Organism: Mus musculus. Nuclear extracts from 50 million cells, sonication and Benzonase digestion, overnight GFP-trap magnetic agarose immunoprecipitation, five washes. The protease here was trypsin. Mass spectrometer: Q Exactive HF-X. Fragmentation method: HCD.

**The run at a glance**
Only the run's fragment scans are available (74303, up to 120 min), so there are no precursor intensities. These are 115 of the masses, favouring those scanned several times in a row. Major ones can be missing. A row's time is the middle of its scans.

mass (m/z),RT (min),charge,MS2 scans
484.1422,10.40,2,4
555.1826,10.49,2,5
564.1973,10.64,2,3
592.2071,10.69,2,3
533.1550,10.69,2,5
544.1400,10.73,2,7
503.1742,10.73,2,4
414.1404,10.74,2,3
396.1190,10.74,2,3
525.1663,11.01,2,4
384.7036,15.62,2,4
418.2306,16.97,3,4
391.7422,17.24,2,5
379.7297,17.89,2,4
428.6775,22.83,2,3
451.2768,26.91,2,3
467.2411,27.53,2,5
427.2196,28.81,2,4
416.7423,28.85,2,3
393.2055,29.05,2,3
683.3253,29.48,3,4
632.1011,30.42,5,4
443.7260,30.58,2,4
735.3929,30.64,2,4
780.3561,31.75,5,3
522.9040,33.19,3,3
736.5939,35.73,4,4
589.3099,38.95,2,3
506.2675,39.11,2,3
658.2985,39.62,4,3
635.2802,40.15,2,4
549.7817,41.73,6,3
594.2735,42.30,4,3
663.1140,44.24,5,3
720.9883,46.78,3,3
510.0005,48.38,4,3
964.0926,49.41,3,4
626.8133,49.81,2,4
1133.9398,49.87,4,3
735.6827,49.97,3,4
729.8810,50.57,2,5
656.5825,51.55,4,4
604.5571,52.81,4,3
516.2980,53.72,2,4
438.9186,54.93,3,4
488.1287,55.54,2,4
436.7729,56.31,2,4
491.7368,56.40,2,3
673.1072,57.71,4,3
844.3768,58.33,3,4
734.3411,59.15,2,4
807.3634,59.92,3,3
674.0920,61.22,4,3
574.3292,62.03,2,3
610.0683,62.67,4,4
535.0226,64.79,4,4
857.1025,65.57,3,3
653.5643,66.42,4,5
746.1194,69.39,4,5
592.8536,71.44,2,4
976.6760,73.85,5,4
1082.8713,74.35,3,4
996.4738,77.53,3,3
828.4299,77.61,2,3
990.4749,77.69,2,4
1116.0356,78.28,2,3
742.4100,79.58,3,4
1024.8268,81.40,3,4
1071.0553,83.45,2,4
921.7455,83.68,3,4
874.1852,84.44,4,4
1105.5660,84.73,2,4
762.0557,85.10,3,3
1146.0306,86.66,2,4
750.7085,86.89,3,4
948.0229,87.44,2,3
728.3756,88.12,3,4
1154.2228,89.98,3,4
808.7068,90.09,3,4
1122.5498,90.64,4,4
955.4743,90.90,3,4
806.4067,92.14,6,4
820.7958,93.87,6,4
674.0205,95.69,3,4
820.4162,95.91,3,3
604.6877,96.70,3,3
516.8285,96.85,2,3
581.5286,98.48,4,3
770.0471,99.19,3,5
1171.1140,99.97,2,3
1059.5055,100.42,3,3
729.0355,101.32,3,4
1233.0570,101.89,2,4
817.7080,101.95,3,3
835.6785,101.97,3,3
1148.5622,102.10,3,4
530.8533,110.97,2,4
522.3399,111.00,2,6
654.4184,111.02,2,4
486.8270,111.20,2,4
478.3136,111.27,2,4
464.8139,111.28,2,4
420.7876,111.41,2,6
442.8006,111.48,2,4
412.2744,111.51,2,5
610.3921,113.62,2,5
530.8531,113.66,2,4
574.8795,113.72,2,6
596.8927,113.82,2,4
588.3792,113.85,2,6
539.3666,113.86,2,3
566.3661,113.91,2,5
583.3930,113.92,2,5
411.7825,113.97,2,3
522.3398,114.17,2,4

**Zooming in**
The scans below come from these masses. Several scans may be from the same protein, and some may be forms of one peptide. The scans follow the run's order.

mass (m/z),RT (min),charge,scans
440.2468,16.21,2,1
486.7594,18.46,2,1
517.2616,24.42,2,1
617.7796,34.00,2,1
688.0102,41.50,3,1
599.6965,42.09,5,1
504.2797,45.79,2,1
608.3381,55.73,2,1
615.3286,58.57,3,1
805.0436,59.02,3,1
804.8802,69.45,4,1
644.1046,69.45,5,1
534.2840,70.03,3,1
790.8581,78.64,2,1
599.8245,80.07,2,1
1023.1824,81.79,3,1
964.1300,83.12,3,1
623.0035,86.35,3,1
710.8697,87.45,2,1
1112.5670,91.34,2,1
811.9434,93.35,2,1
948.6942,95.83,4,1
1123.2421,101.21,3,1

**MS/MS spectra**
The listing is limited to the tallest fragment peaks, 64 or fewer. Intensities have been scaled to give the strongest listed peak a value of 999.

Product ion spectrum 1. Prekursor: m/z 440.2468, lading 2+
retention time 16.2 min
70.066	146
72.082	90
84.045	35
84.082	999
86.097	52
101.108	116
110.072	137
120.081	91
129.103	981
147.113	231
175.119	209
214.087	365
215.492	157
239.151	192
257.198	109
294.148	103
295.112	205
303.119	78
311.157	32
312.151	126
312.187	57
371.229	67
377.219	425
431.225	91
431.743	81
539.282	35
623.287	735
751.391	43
Ion assignments:
70.066  imm P
84.082  imm K-NH3
101.108  a1
175.119  y1
257.198  b2
312.151  y5²⁺
623.287  y5
751.391  y6
Match: KKPGMYR - strong, 90%

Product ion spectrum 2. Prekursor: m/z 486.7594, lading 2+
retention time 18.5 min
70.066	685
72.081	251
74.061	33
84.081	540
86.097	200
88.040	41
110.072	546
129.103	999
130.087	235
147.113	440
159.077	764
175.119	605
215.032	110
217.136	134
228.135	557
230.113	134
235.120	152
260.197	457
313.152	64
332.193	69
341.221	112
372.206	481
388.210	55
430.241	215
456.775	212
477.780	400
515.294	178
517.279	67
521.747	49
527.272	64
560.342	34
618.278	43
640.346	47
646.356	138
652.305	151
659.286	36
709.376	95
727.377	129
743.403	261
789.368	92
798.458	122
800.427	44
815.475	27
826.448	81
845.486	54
Ion assignments:
70.066  imm P
72.081  imm V
84.081  imm K-NH3
129.103  y1-H2O
130.087  y1-NH3
147.113  y1
159.077  b2
230.113  b3
313.152  int(PSQ)
332.193  y3
372.206  y7²⁺
646.356  y6
743.403  y7
Match: SAAPSQVQGK - very strong, 99%

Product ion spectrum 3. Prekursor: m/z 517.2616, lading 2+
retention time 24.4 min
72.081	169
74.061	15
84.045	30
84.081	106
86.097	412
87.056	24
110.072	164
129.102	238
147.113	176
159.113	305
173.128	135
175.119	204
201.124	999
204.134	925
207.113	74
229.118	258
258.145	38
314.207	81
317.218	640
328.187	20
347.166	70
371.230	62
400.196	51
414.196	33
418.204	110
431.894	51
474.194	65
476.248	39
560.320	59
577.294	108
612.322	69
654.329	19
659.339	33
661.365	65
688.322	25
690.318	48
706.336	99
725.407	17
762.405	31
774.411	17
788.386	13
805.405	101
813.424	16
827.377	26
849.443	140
Ion assignments:
72.081  imm V
74.061  imm T
84.045  imm E-H2O
84.081  imm K-NH3
86.097  imm L/I
87.056  imm N
129.102  y1-H2O
147.113  y1
201.124  a2
229.118  b2
258.145  y2-NH3
328.187  b3
476.248  y4
577.294  y5
688.322  y6-H2O
706.336  y6
788.386  y7-NH3
805.405  y7
Match: DIVETSNQK - very strong, 99%
Likely interfering peptide: SFSRPDHLNSHVR, 3+, precursor 517.93. Ions: y1 175.119, y5 612.322, b6 690.318, y6 725.407, b7 827.377

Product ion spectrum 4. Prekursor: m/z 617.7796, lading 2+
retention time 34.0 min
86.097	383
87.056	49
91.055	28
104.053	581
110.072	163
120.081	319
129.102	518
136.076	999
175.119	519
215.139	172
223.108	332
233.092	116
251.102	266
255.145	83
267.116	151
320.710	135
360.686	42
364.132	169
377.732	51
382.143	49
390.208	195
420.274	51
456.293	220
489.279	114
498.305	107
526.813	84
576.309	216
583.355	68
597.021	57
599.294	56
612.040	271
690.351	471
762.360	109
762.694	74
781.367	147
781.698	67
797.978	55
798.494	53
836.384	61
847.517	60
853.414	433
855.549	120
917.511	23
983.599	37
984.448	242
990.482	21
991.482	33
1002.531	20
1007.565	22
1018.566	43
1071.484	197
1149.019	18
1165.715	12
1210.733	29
Ion assignments:
87.056  imm N
104.053  imm M
136.076  imm Y
175.119  y1
223.108  a2
233.092  b2-H2O
251.102  b2
364.132  b3-H2O
382.143  b3
390.208  y3
489.279  y4
576.309  y5
690.351  y6
836.384  y7-NH3
853.414  y7
984.448  y8
1071.484  y9
Match: YSMYNSVSQR - very strong, 99%

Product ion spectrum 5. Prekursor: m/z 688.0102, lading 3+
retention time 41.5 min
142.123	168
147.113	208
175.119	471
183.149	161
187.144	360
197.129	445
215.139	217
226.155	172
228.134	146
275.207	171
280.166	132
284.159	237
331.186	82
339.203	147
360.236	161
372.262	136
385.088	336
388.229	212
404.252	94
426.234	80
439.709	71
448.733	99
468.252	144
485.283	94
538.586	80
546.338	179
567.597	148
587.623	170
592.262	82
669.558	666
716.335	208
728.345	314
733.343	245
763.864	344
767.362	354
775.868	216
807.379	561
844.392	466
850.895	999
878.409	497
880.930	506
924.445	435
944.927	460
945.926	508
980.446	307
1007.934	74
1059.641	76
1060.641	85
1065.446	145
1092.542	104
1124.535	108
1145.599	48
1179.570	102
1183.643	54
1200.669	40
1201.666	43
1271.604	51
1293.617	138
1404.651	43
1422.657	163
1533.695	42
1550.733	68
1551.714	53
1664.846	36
Ion assignments:
147.113  y1
187.144  a2
197.129  b2-H2O
215.139  b2
275.207  y2
284.159  b3-H2O
339.203  int(PLQ)
404.252  y3
426.234  int(SPLQ)
439.709  y7²⁺
587.623  y15³⁺
775.868  y13²⁺
878.409  y7
880.930  y15²⁺
924.445  y16²⁺
1092.542  y9
1179.570  y10
1293.617  y11
1404.651  y12-H2O
1422.657  y12
1533.695  y13-NH3
1550.733  y13
Match: LTSPLQENSTLSEEEEKK - very strong, 99%

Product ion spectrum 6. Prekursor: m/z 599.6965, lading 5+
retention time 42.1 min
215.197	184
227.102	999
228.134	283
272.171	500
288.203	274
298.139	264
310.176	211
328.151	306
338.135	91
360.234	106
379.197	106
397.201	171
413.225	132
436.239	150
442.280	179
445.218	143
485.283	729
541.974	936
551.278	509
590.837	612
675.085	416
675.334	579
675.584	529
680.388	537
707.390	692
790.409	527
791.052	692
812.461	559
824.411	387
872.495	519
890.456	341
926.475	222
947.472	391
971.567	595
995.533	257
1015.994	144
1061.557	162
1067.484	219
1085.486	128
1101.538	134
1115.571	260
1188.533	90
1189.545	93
Ion assignments:
298.139  b3
310.176  y8³⁺
436.239  y12³⁺
442.280  y4
790.409  y15²⁺
824.411  y23³⁺
947.472  y18²⁺
1015.994  y19²⁺
Match: APEPETPELHDAQGTDGHLAAMQRPVAR - strong, 90%

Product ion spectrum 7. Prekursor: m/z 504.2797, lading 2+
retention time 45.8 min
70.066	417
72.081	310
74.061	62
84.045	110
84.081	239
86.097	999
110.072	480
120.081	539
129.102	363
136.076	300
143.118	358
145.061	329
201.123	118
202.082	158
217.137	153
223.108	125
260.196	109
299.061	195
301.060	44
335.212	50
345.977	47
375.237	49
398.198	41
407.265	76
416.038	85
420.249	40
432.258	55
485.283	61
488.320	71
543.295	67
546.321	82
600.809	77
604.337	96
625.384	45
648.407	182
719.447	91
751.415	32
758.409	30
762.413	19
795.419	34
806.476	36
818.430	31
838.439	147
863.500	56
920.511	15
Ion assignments:
84.081  imm K-NH3
86.097  imm L/I
120.081  imm F
129.102  y1-H2O
145.061  b2
202.082  b3
260.196  y2
407.265  y3
648.407  y6
719.447  y7
806.476  y8
863.500  y9
920.511  y10
Match: SGGSAGALFLK - very strong, 99%

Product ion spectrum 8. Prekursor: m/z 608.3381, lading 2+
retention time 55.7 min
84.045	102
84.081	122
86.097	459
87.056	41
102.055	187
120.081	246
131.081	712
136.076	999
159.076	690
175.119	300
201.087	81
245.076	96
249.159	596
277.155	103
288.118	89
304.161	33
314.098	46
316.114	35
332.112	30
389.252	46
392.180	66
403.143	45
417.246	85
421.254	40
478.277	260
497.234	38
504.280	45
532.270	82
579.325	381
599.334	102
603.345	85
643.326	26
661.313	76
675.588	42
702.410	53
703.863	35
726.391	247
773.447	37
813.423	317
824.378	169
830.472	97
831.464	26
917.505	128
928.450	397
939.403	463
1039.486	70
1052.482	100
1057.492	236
Ion assignments:
84.045  imm Q-NH3
86.097  imm L/I
175.119  y1
389.252  y3
497.234  b6-NH3
504.280  y4
599.334  p-H2O²⁺
603.345  y5
702.410  y6
773.447  y7
830.472  y8
917.505  y9
Match: QGLSGAVVDLTR - very strong, 99%
Likely interfering peptide: SAEDSFTGFVR, 2+, precursor 608.29. Ions: b2 159.076, b3 288.118, b4 403.143, y3 421.254, y4 478.277, y5 579.325, y6 726.391, y7 813.423, y8 928.450, y9 1057.492

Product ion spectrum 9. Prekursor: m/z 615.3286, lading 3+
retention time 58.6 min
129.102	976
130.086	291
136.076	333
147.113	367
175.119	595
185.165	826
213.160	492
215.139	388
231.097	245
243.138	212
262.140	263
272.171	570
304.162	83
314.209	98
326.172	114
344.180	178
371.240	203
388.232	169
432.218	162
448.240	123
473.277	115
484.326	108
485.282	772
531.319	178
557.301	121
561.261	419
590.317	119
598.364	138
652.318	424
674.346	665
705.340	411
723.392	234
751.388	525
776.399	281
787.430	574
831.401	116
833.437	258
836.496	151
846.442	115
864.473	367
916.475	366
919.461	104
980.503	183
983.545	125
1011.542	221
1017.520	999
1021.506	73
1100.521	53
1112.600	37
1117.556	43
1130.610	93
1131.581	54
Ion assignments:
129.102  y1-H2O
130.086  y1-NH3
147.113  y1
262.140  y2
344.180  y3-NH3
448.240  y4
590.317  y6
652.318  b6
705.340  y7
723.392  a7
751.388  b7
833.437  y8
864.473  b8
980.503  y9
983.545  a9
1011.542  b9
Match: SRGFGFVLFKDAASVDK - very strong, 99%
Likely interfering peptide: VLTELLEQER, 2+, precursor 615.34. Ions: y1 175.119, b2 213.160, y2 304.162, b3 314.209, y3 432.218, y4 561.261, y5 674.346, y6 787.430, y7 916.475, y8 1017.520, y9 1130.610

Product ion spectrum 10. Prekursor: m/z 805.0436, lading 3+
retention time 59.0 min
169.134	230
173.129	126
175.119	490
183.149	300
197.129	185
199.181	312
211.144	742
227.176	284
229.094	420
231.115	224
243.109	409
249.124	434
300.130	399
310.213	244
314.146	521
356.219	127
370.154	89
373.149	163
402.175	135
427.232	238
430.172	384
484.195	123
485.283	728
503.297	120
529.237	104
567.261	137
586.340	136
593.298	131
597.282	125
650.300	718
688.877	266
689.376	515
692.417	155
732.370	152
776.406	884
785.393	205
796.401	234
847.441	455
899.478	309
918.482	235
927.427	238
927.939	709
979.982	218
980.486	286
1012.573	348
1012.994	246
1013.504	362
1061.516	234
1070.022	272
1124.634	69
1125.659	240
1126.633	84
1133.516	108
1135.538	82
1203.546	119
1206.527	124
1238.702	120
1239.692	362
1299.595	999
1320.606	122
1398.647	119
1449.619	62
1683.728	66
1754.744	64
Ion assignments:
229.094  b2
300.130  b3
430.172  b4-NH3
927.427  y16²⁺
1206.527  y10
1320.606  y11
1449.619  y12
1683.728  y14
1754.744  y15
Match: NNAFIVASFENEDENKDEISK - strong, 90%
Likely interfering peptide: MTHNLLLNYGLYR, 2+, precursor 804.42. Ions: y1 175.119, b3 370.154, b4 484.195, b5 597.282, y6 785.393

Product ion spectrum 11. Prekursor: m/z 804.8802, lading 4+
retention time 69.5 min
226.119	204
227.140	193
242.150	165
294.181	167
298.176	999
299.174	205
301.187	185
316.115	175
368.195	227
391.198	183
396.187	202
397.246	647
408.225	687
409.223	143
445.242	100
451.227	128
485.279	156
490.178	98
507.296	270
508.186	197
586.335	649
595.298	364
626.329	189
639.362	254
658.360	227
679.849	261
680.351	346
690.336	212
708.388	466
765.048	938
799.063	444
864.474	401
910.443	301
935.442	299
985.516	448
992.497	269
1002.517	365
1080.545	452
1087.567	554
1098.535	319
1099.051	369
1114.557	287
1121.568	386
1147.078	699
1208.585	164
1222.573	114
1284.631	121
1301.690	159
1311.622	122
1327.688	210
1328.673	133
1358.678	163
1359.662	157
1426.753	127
Ion assignments:
316.115  int(GEE)
451.227  y8²⁺
485.279  y5-NH3
490.178  b5
639.362  y6
679.849  y12²⁺
680.351  y12²⁺+i
765.048  y20³⁺
910.443  y16-NH3²⁺
992.497  y17²⁺
1098.535  y19²⁺
1114.557  y10
1147.078  y20²⁺
1358.678  y12
Match: SSGEEFWTPPDFRGQHPFVNFDHLQGGK - strong, 90%

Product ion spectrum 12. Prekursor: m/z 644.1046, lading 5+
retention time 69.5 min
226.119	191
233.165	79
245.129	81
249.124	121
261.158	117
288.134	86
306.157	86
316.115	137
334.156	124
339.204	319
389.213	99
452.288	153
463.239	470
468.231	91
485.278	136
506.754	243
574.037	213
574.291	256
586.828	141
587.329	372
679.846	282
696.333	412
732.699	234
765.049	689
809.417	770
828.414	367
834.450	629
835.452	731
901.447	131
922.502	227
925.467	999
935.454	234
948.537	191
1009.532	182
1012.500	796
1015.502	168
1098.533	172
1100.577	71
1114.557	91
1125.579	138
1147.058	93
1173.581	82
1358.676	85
Same neutral mass as scan 11, at another charge and at about the same time. The peaks in common include that scan's y10, y12, y12²⁺, y19²⁺, y20²⁺ and y20³⁺.
Ion assignments:
261.158  y3
316.115  int(GEE)
389.213  y4
485.278  y5-NH3
679.846  y12²⁺
732.699  y19³⁺
765.049  y20³⁺
901.447  y8
1015.502  y9
1098.533  y19²⁺
1114.557  y10
1147.058  y20²⁺
1358.676  y12
Match: SSGEEFWTPPDFRGQHPFVNFDHLQGGK - strong, 90%

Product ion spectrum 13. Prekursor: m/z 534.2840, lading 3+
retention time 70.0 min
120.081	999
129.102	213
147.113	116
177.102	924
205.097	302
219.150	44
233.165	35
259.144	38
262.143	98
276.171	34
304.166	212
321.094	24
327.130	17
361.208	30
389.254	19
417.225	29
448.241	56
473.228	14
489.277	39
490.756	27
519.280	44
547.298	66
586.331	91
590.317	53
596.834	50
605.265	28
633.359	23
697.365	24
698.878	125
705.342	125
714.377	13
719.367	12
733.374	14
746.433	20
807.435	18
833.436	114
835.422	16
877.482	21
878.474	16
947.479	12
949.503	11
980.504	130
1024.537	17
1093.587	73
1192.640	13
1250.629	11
Relative to scan 9, the neutral mass is about 243.13 Da lighter. Shared peaks include scan 9's y1, y2, y4, y6, y7, y8 and y9.
Ion assignments:
120.081  imm F
129.102  y1-H2O
147.113  y1
177.102  a2
205.097  b2
262.143  y2
276.171  int(FK)
304.166  int(GFV)
361.208  y3
389.254  int(LFK)
417.225  y8²⁺
448.241  y4
490.756  y9²⁺
519.280  y5
547.298  y10²⁺
590.317  y6
596.834  y11²⁺
698.878  y13²⁺
705.342  y7
833.436  y8
980.504  y9
1093.587  y10
Match: GFGFVLFKDAASVDK - very strong, 99%

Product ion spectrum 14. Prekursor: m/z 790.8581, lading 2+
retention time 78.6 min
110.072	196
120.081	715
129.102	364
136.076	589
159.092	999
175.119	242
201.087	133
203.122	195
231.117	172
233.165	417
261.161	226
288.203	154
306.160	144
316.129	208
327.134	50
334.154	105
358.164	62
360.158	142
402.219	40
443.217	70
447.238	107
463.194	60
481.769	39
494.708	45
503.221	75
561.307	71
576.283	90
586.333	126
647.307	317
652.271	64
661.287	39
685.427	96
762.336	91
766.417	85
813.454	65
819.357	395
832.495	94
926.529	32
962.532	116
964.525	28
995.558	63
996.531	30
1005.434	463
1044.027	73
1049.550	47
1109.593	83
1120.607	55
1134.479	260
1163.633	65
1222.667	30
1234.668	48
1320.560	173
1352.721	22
Ion assignments:
110.072  imm H
120.081  imm F
159.092  imm W
175.119  y1
233.165  a2
261.161  b2
306.160  y2
316.129  int(WE)
334.154  int(FW)
443.217  y3
447.238  b3
463.194  int(FWE)
494.708  y8-NH3²⁺
503.221  y8²⁺
576.283  b4
647.307  y5
652.271  y10-NH3²⁺
762.336  y6
819.357  y7
1005.434  y8
1134.479  y9
1320.560  y10
Match: LFWEWGDGFHMR - very strong, 99%

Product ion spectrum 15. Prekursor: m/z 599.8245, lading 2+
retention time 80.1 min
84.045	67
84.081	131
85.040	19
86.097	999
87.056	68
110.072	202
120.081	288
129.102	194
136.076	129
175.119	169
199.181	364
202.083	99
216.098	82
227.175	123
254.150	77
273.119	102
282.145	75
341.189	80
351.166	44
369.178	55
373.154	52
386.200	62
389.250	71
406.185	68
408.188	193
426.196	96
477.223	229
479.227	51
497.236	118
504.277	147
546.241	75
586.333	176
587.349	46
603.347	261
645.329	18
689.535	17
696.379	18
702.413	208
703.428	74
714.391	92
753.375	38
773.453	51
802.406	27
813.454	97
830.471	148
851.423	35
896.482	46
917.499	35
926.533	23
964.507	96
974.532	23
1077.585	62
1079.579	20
Relative to scan 8, the neutral mass is about 17.03 Da lighter. Shared peaks include scan 8's y1, y3, y4, y5, y6, y7, y8 and y9.
Ion assignments:
84.045  a1
86.097  imm L/I
175.119  y1
216.098  int(SGA)
254.150  a3
282.145  b3
351.166  b4-H2O
369.178  b4
389.250  y3
408.188  b5-H2O
426.196  b5
479.227  b6-H2O
497.236  b6
504.277  y4
603.347  y5
702.413  y6
773.453  y7
813.454  y8-NH3
830.471  y8
917.499  y9
Match: (-17.03)-QGLSGAVVDLTR - very strong, 99%

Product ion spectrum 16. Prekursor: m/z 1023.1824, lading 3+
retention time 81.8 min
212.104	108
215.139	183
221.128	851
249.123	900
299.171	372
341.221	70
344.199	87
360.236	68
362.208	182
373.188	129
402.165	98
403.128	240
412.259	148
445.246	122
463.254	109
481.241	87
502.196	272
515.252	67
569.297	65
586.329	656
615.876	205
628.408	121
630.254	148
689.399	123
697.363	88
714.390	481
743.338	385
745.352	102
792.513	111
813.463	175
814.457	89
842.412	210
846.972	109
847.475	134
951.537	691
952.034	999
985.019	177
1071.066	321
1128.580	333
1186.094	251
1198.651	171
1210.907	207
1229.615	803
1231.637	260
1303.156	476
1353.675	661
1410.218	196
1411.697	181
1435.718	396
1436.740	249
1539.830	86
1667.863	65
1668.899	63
Ion assignments:
215.139  int(IT)
221.128  a2
249.123  b2
344.199  b3-H2O
362.208  b3
373.188  int(FPQ)
445.246  b4-H2O
463.254  b4
615.876  y11²⁺
689.399  y12²⁺
697.363  b6
792.513  y7
846.972  y14²⁺
847.475  y14²⁺+i
985.019  y16²⁺
1071.066  y18²⁺
1128.580  y19²⁺
1186.094  y20²⁺
1229.615  y21²⁺
1303.156  y22²⁺
1353.675  y23²⁺
1410.218  y24²⁺
Match: TFITFSDDATFEEWFPQGRPPKVPVR - strong, 90%

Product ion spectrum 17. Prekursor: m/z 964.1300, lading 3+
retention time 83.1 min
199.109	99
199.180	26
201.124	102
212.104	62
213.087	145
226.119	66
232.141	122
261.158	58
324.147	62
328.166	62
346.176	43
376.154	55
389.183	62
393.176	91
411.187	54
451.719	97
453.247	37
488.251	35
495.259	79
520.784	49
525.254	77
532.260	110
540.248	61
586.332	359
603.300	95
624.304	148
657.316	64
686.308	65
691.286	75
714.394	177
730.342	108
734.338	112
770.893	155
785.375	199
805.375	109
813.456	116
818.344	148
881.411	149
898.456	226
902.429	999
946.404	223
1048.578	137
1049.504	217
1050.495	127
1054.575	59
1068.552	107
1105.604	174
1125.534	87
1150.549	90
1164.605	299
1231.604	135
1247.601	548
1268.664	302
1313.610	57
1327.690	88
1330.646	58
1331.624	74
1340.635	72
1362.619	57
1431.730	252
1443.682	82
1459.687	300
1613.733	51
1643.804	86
Ion assignments:
199.109  int(PT)
201.124  b2
213.087  int(PD)
232.141  y2
328.166  int(PTF-H2O)
346.176  int(PTF)
411.187  int(PDPT)
451.719  y9²⁺
525.254  y10²⁺
532.260  y5
603.300  y6
624.304  y12²⁺
730.342  y14²⁺
734.338  y7
805.375  y8
902.429  y9
1048.578  b10
1049.504  y10
1105.604  b11
1150.549  y11
1247.601  y12
1268.664  b12
1362.619  y13
1431.730  b13
1459.687  y14
1643.804  b15
Match: SLPLQTSHALGYYPDPTFPAMAGWGGR - strong, 90%

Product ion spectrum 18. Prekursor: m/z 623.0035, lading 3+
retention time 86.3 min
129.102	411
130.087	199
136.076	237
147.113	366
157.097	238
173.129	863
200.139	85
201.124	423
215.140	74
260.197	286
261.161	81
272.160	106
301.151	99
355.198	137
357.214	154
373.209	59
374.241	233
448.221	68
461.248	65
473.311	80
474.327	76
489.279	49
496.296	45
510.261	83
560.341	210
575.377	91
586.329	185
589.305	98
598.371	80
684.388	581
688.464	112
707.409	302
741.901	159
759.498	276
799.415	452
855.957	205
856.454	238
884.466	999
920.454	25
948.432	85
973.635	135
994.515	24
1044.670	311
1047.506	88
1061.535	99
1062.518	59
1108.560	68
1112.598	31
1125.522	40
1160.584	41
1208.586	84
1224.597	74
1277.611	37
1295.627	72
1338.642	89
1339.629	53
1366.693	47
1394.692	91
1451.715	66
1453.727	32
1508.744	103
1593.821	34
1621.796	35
Ion assignments:
129.102  a2
130.087  y1-NH3
136.076  imm Y
147.113  y1
157.097  b2
260.197  y2
261.161  int(LF)
272.160  y5-NH3²⁺
301.151  int(SVN)
357.214  y3-NH3
374.241  y3
448.221  int(FSVN)
473.311  y4
560.341  y5
684.388  y11²⁺
707.409  y6
741.901  y12²⁺
799.415  y13²⁺
855.957  y14²⁺
856.454  y14²⁺+i
884.466  y15²⁺
1047.506  b9
1112.598  y9
1160.584  b10
1366.693  a12
1394.692  b12
Match: VGIDDVREYLFSVNIK - very strong, 99%
Likely interfering peptide: SIATLAITTLLK, 2+, precursor 622.90. Ions: b2 201.124, b4 373.209, y4 474.327, y5 575.377, y6 688.464, y7 759.498, y9 973.635, y10 1044.670

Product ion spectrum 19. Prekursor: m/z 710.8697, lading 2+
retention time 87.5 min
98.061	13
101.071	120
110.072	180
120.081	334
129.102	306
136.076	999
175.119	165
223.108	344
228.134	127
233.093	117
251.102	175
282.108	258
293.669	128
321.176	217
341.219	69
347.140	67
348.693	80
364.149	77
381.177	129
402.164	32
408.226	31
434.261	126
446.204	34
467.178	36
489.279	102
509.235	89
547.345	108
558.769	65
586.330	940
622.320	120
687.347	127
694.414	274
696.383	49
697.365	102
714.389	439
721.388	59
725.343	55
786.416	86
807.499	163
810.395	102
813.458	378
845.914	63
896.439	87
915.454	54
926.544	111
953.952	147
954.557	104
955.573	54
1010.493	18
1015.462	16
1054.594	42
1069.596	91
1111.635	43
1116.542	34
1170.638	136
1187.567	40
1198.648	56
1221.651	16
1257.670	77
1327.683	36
Ion assignments:
120.081  imm F
129.102  y1-H2O
136.076  imm Y
223.108  a2
233.093  b2-H2O
251.102  b2
321.176  y3
364.149  int(TDF)
408.226  int(FIF)
434.261  y4
467.178  b4
547.345  y5
694.414  y6
807.499  y7
954.557  y8
1069.596  y9
1170.638  y10
1257.670  y11
Match: YSTDFIFLLSSK - very strong, 99%

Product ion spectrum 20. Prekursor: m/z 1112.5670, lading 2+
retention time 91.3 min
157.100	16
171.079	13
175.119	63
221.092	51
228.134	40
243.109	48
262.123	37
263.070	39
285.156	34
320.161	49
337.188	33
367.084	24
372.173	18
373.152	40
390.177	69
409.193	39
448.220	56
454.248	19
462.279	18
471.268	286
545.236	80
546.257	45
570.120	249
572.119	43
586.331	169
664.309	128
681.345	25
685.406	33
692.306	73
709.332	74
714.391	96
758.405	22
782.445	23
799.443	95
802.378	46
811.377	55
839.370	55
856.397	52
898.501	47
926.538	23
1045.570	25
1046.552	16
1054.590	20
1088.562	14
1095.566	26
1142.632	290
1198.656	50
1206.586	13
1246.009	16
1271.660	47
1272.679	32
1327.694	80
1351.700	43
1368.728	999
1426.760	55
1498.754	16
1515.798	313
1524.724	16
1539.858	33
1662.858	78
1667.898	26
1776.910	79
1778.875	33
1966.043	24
Ion assignments:
175.119  y1
221.092  b2
228.134  int(VQ)
243.109  int(QN)
285.156  int(GVQ)
320.161  b3
390.177  int(QNF)
448.220  b4
471.268  y4
545.236  b5-NH3
685.406  y6
692.306  b6-NH3
709.332  b6
758.405  y13²⁺
799.443  y7
839.370  b7-NH3
856.397  b7
1142.632  y10
1351.700  y12-NH3
1368.728  y12
1515.798  y13
1662.858  y14
1776.910  y15
Match: YGVQNFFPEPFVNTLPQAR - very strong, 99%

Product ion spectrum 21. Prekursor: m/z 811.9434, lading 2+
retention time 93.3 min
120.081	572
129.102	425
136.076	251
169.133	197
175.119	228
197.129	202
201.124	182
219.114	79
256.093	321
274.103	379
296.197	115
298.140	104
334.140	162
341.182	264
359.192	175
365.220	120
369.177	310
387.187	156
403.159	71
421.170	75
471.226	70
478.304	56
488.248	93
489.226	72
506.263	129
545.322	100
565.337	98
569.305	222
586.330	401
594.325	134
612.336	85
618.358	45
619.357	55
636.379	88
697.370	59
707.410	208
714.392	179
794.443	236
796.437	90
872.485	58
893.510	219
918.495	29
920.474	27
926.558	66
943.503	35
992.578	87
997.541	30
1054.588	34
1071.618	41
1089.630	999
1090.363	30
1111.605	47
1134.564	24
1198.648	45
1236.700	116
Ion assignments:
120.081  imm F
129.102  y1-H2O
169.133  int(PV-CO)
197.129  int(PV)
201.124  y2-NH3
219.114  int(FA)
256.093  b3-H2O
274.103  b3
296.197  int(PVV)
359.192  a4
365.220  y3
369.177  b4-H2O
387.187  b4
478.304  y4
545.322  y11²⁺
565.337  y5
618.358  y6-H2O
636.379  y6
707.410  y7
794.443  y8
893.510  y9
992.578  y10
1071.618  y11-H2O
1089.630  y11
1236.700  y12
Match: ADSLFPVVSAASIFAK - very strong, 99%

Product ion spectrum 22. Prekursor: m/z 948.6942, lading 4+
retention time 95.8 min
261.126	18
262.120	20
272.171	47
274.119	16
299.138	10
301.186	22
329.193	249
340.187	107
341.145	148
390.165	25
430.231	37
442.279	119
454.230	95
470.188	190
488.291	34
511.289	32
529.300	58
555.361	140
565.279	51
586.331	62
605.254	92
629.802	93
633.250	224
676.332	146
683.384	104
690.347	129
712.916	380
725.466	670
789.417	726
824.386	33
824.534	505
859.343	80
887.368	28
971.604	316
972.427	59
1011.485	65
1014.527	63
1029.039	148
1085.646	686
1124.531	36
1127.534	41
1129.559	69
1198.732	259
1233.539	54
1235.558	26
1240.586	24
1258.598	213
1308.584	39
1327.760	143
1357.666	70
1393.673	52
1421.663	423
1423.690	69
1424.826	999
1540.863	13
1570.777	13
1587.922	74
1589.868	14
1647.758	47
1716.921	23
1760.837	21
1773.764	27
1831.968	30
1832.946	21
Ion assignments:
301.186  y3
586.331  y5
683.384  y6
1124.531  y30³⁺
1127.534  y10
1773.764  y15
Match: FSWSTAQAILEKEAEDVIWEDSEAEEDPERPGK - weak, 60%
Likely interfering peptide: VSDKVM(+15.99)IPQDEYPEINFVGLLIGPR, 3+, precursor 949.17. Ions: y2 272.171, y3 329.193, b4 430.231, y4 442.279, b5 529.300, y5 555.361, b6 676.332, y7 725.466, b7 789.417, y8 824.534, y9 971.604, b9 1014.527, y10 1085.646, b10 1129.559, y11 1198.732, b11 1258.598, b12 1421.663, y13 1424.826, b14 1647.758, b15 1760.837, y16 1831.968

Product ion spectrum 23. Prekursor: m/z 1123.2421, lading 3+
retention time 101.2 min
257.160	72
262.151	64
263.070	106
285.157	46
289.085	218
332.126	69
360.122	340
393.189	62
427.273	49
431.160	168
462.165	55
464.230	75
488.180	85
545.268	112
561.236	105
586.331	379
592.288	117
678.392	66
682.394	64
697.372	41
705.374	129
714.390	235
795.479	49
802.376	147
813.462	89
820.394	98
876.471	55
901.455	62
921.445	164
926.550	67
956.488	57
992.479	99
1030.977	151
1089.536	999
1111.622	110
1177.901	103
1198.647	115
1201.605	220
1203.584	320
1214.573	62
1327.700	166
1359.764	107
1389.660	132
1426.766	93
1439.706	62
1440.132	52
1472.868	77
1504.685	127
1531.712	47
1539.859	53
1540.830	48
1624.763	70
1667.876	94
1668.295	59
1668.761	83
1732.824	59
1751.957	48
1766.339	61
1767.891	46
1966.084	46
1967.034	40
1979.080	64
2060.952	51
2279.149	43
Ion assignments:
257.160  a4
262.151  y2
285.157  b4
393.189  y3
464.230  y4
545.268  y10²⁺
592.288  y5
682.394  b8
705.374  y6
795.479  b9
802.376  y7-H2O
820.394  y7
921.445  y8
992.479  y9
1089.536  y10
1203.584  y11
1359.764  b15
1389.660  y12
1472.868  b16
1504.685  y13
1732.824  y15
1979.080  b20
2279.149  b22
Match: AGGVGLNLIGGSHLILYDIDWNPATDIQAMSR - very strong, 99%

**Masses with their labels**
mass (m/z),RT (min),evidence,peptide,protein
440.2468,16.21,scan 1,KKPGMYR,Btg3
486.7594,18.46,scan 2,SAAPSQVQGK,Rad54b
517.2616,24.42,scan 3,DIVETSNQK,Cmtr1
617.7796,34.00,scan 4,YSMYNSVSQR,Cmtr1
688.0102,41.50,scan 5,LTSPLQENSTLSEEEEKK,Ovol2
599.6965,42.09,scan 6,APEPETPELHDAQGTDGHLAAMQRPVAR,Ovol2
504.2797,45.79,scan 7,SGGSAGALFLK,Senp6
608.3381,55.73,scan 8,QGLSGAVVDLTR,Rad54b
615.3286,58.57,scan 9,SRGFGFVLFKDAASVDK,Hnrnpdl
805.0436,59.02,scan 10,NNAFIVASFENEDENKDEISK,Btg3
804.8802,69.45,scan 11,SSGEEFWTPPDFRGQHPFVNFDHLQGGK,Rbm12b2
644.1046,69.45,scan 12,SSGEEFWTPPDFRGQHPFVNFDHLQGGK,Rbm12b2
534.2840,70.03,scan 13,GFGFVLFKDAASVDK,Hnrnpdl
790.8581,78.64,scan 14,LFWEWGDGFHMR,Cmtr1
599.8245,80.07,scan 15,(-17.03)-QGLSGAVVDLTR,Rad54b
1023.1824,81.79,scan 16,TFITFSDDATFEEWFPQGRPPKVPVR,Vps72
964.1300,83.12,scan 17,SLPLQTSHALGYYPDPTFPAMAGWGGR,Eomes
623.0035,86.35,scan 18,VGIDDVREYLFSVNIK,Cmtr1
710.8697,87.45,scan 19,YSTDFIFLLSSK,Rad54b
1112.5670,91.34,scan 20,YGVQNFFPEPFVNTLPQAR,Eomes
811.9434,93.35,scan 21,ADSLFPVVSAASIFAK,Rnaseh2a
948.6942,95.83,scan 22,FSWSTAQAILEKEAEDVIWEDSEAEEDPERPGK (uncertain),"Rnaseh2a, if the peptide is right"
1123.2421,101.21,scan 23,AGGVGLNLIGGSHLILYDIDWNPATDIQAMSR,Rad54b

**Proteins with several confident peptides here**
- Scans 1 and 10: 2 peptides of Protein BTG3 (Btg3, P50615). These scans cover residues 109-129 and 191-197 of its 252 residues.
- Scans 2, 8, 15, 19 and 23: 4 peptides of DNA repair and recombination protein RAD54B (Rad54b, Q6PFE3). These scans cover residues 4-13, 688-731 and 764-775 of its 886 residues.
- Scans 3, 4, 14 and 18: 4 peptides of Cap-specific mRNA (nucleoside-2'-O-)-methyltransferase 1 (Cmtr1, Q9DBC3). These scans cover residues 83-92, 114-122, 450-465 and 798-809 of its 837 residues.
- Scans 5 and 6: 2 peptides of Transcription factor Ovo-like 2 (Ovol2, Q8CIV7). These scans cover residues 75-102 and 257-274 of its 274 residues.
- Scans 9 and 13: 2 peptides of Heterogeneous nuclear ribonucleoprotein D-like (Hnrnpdl, Q9Z130). These scans cover residues 69-85 of its 301 residues.
- Scans 17 and 20: 2 peptides of Eomesodermin homolog (Eomes, O54839). These scans cover residues 491-509 and 573-599 of its 707 residues.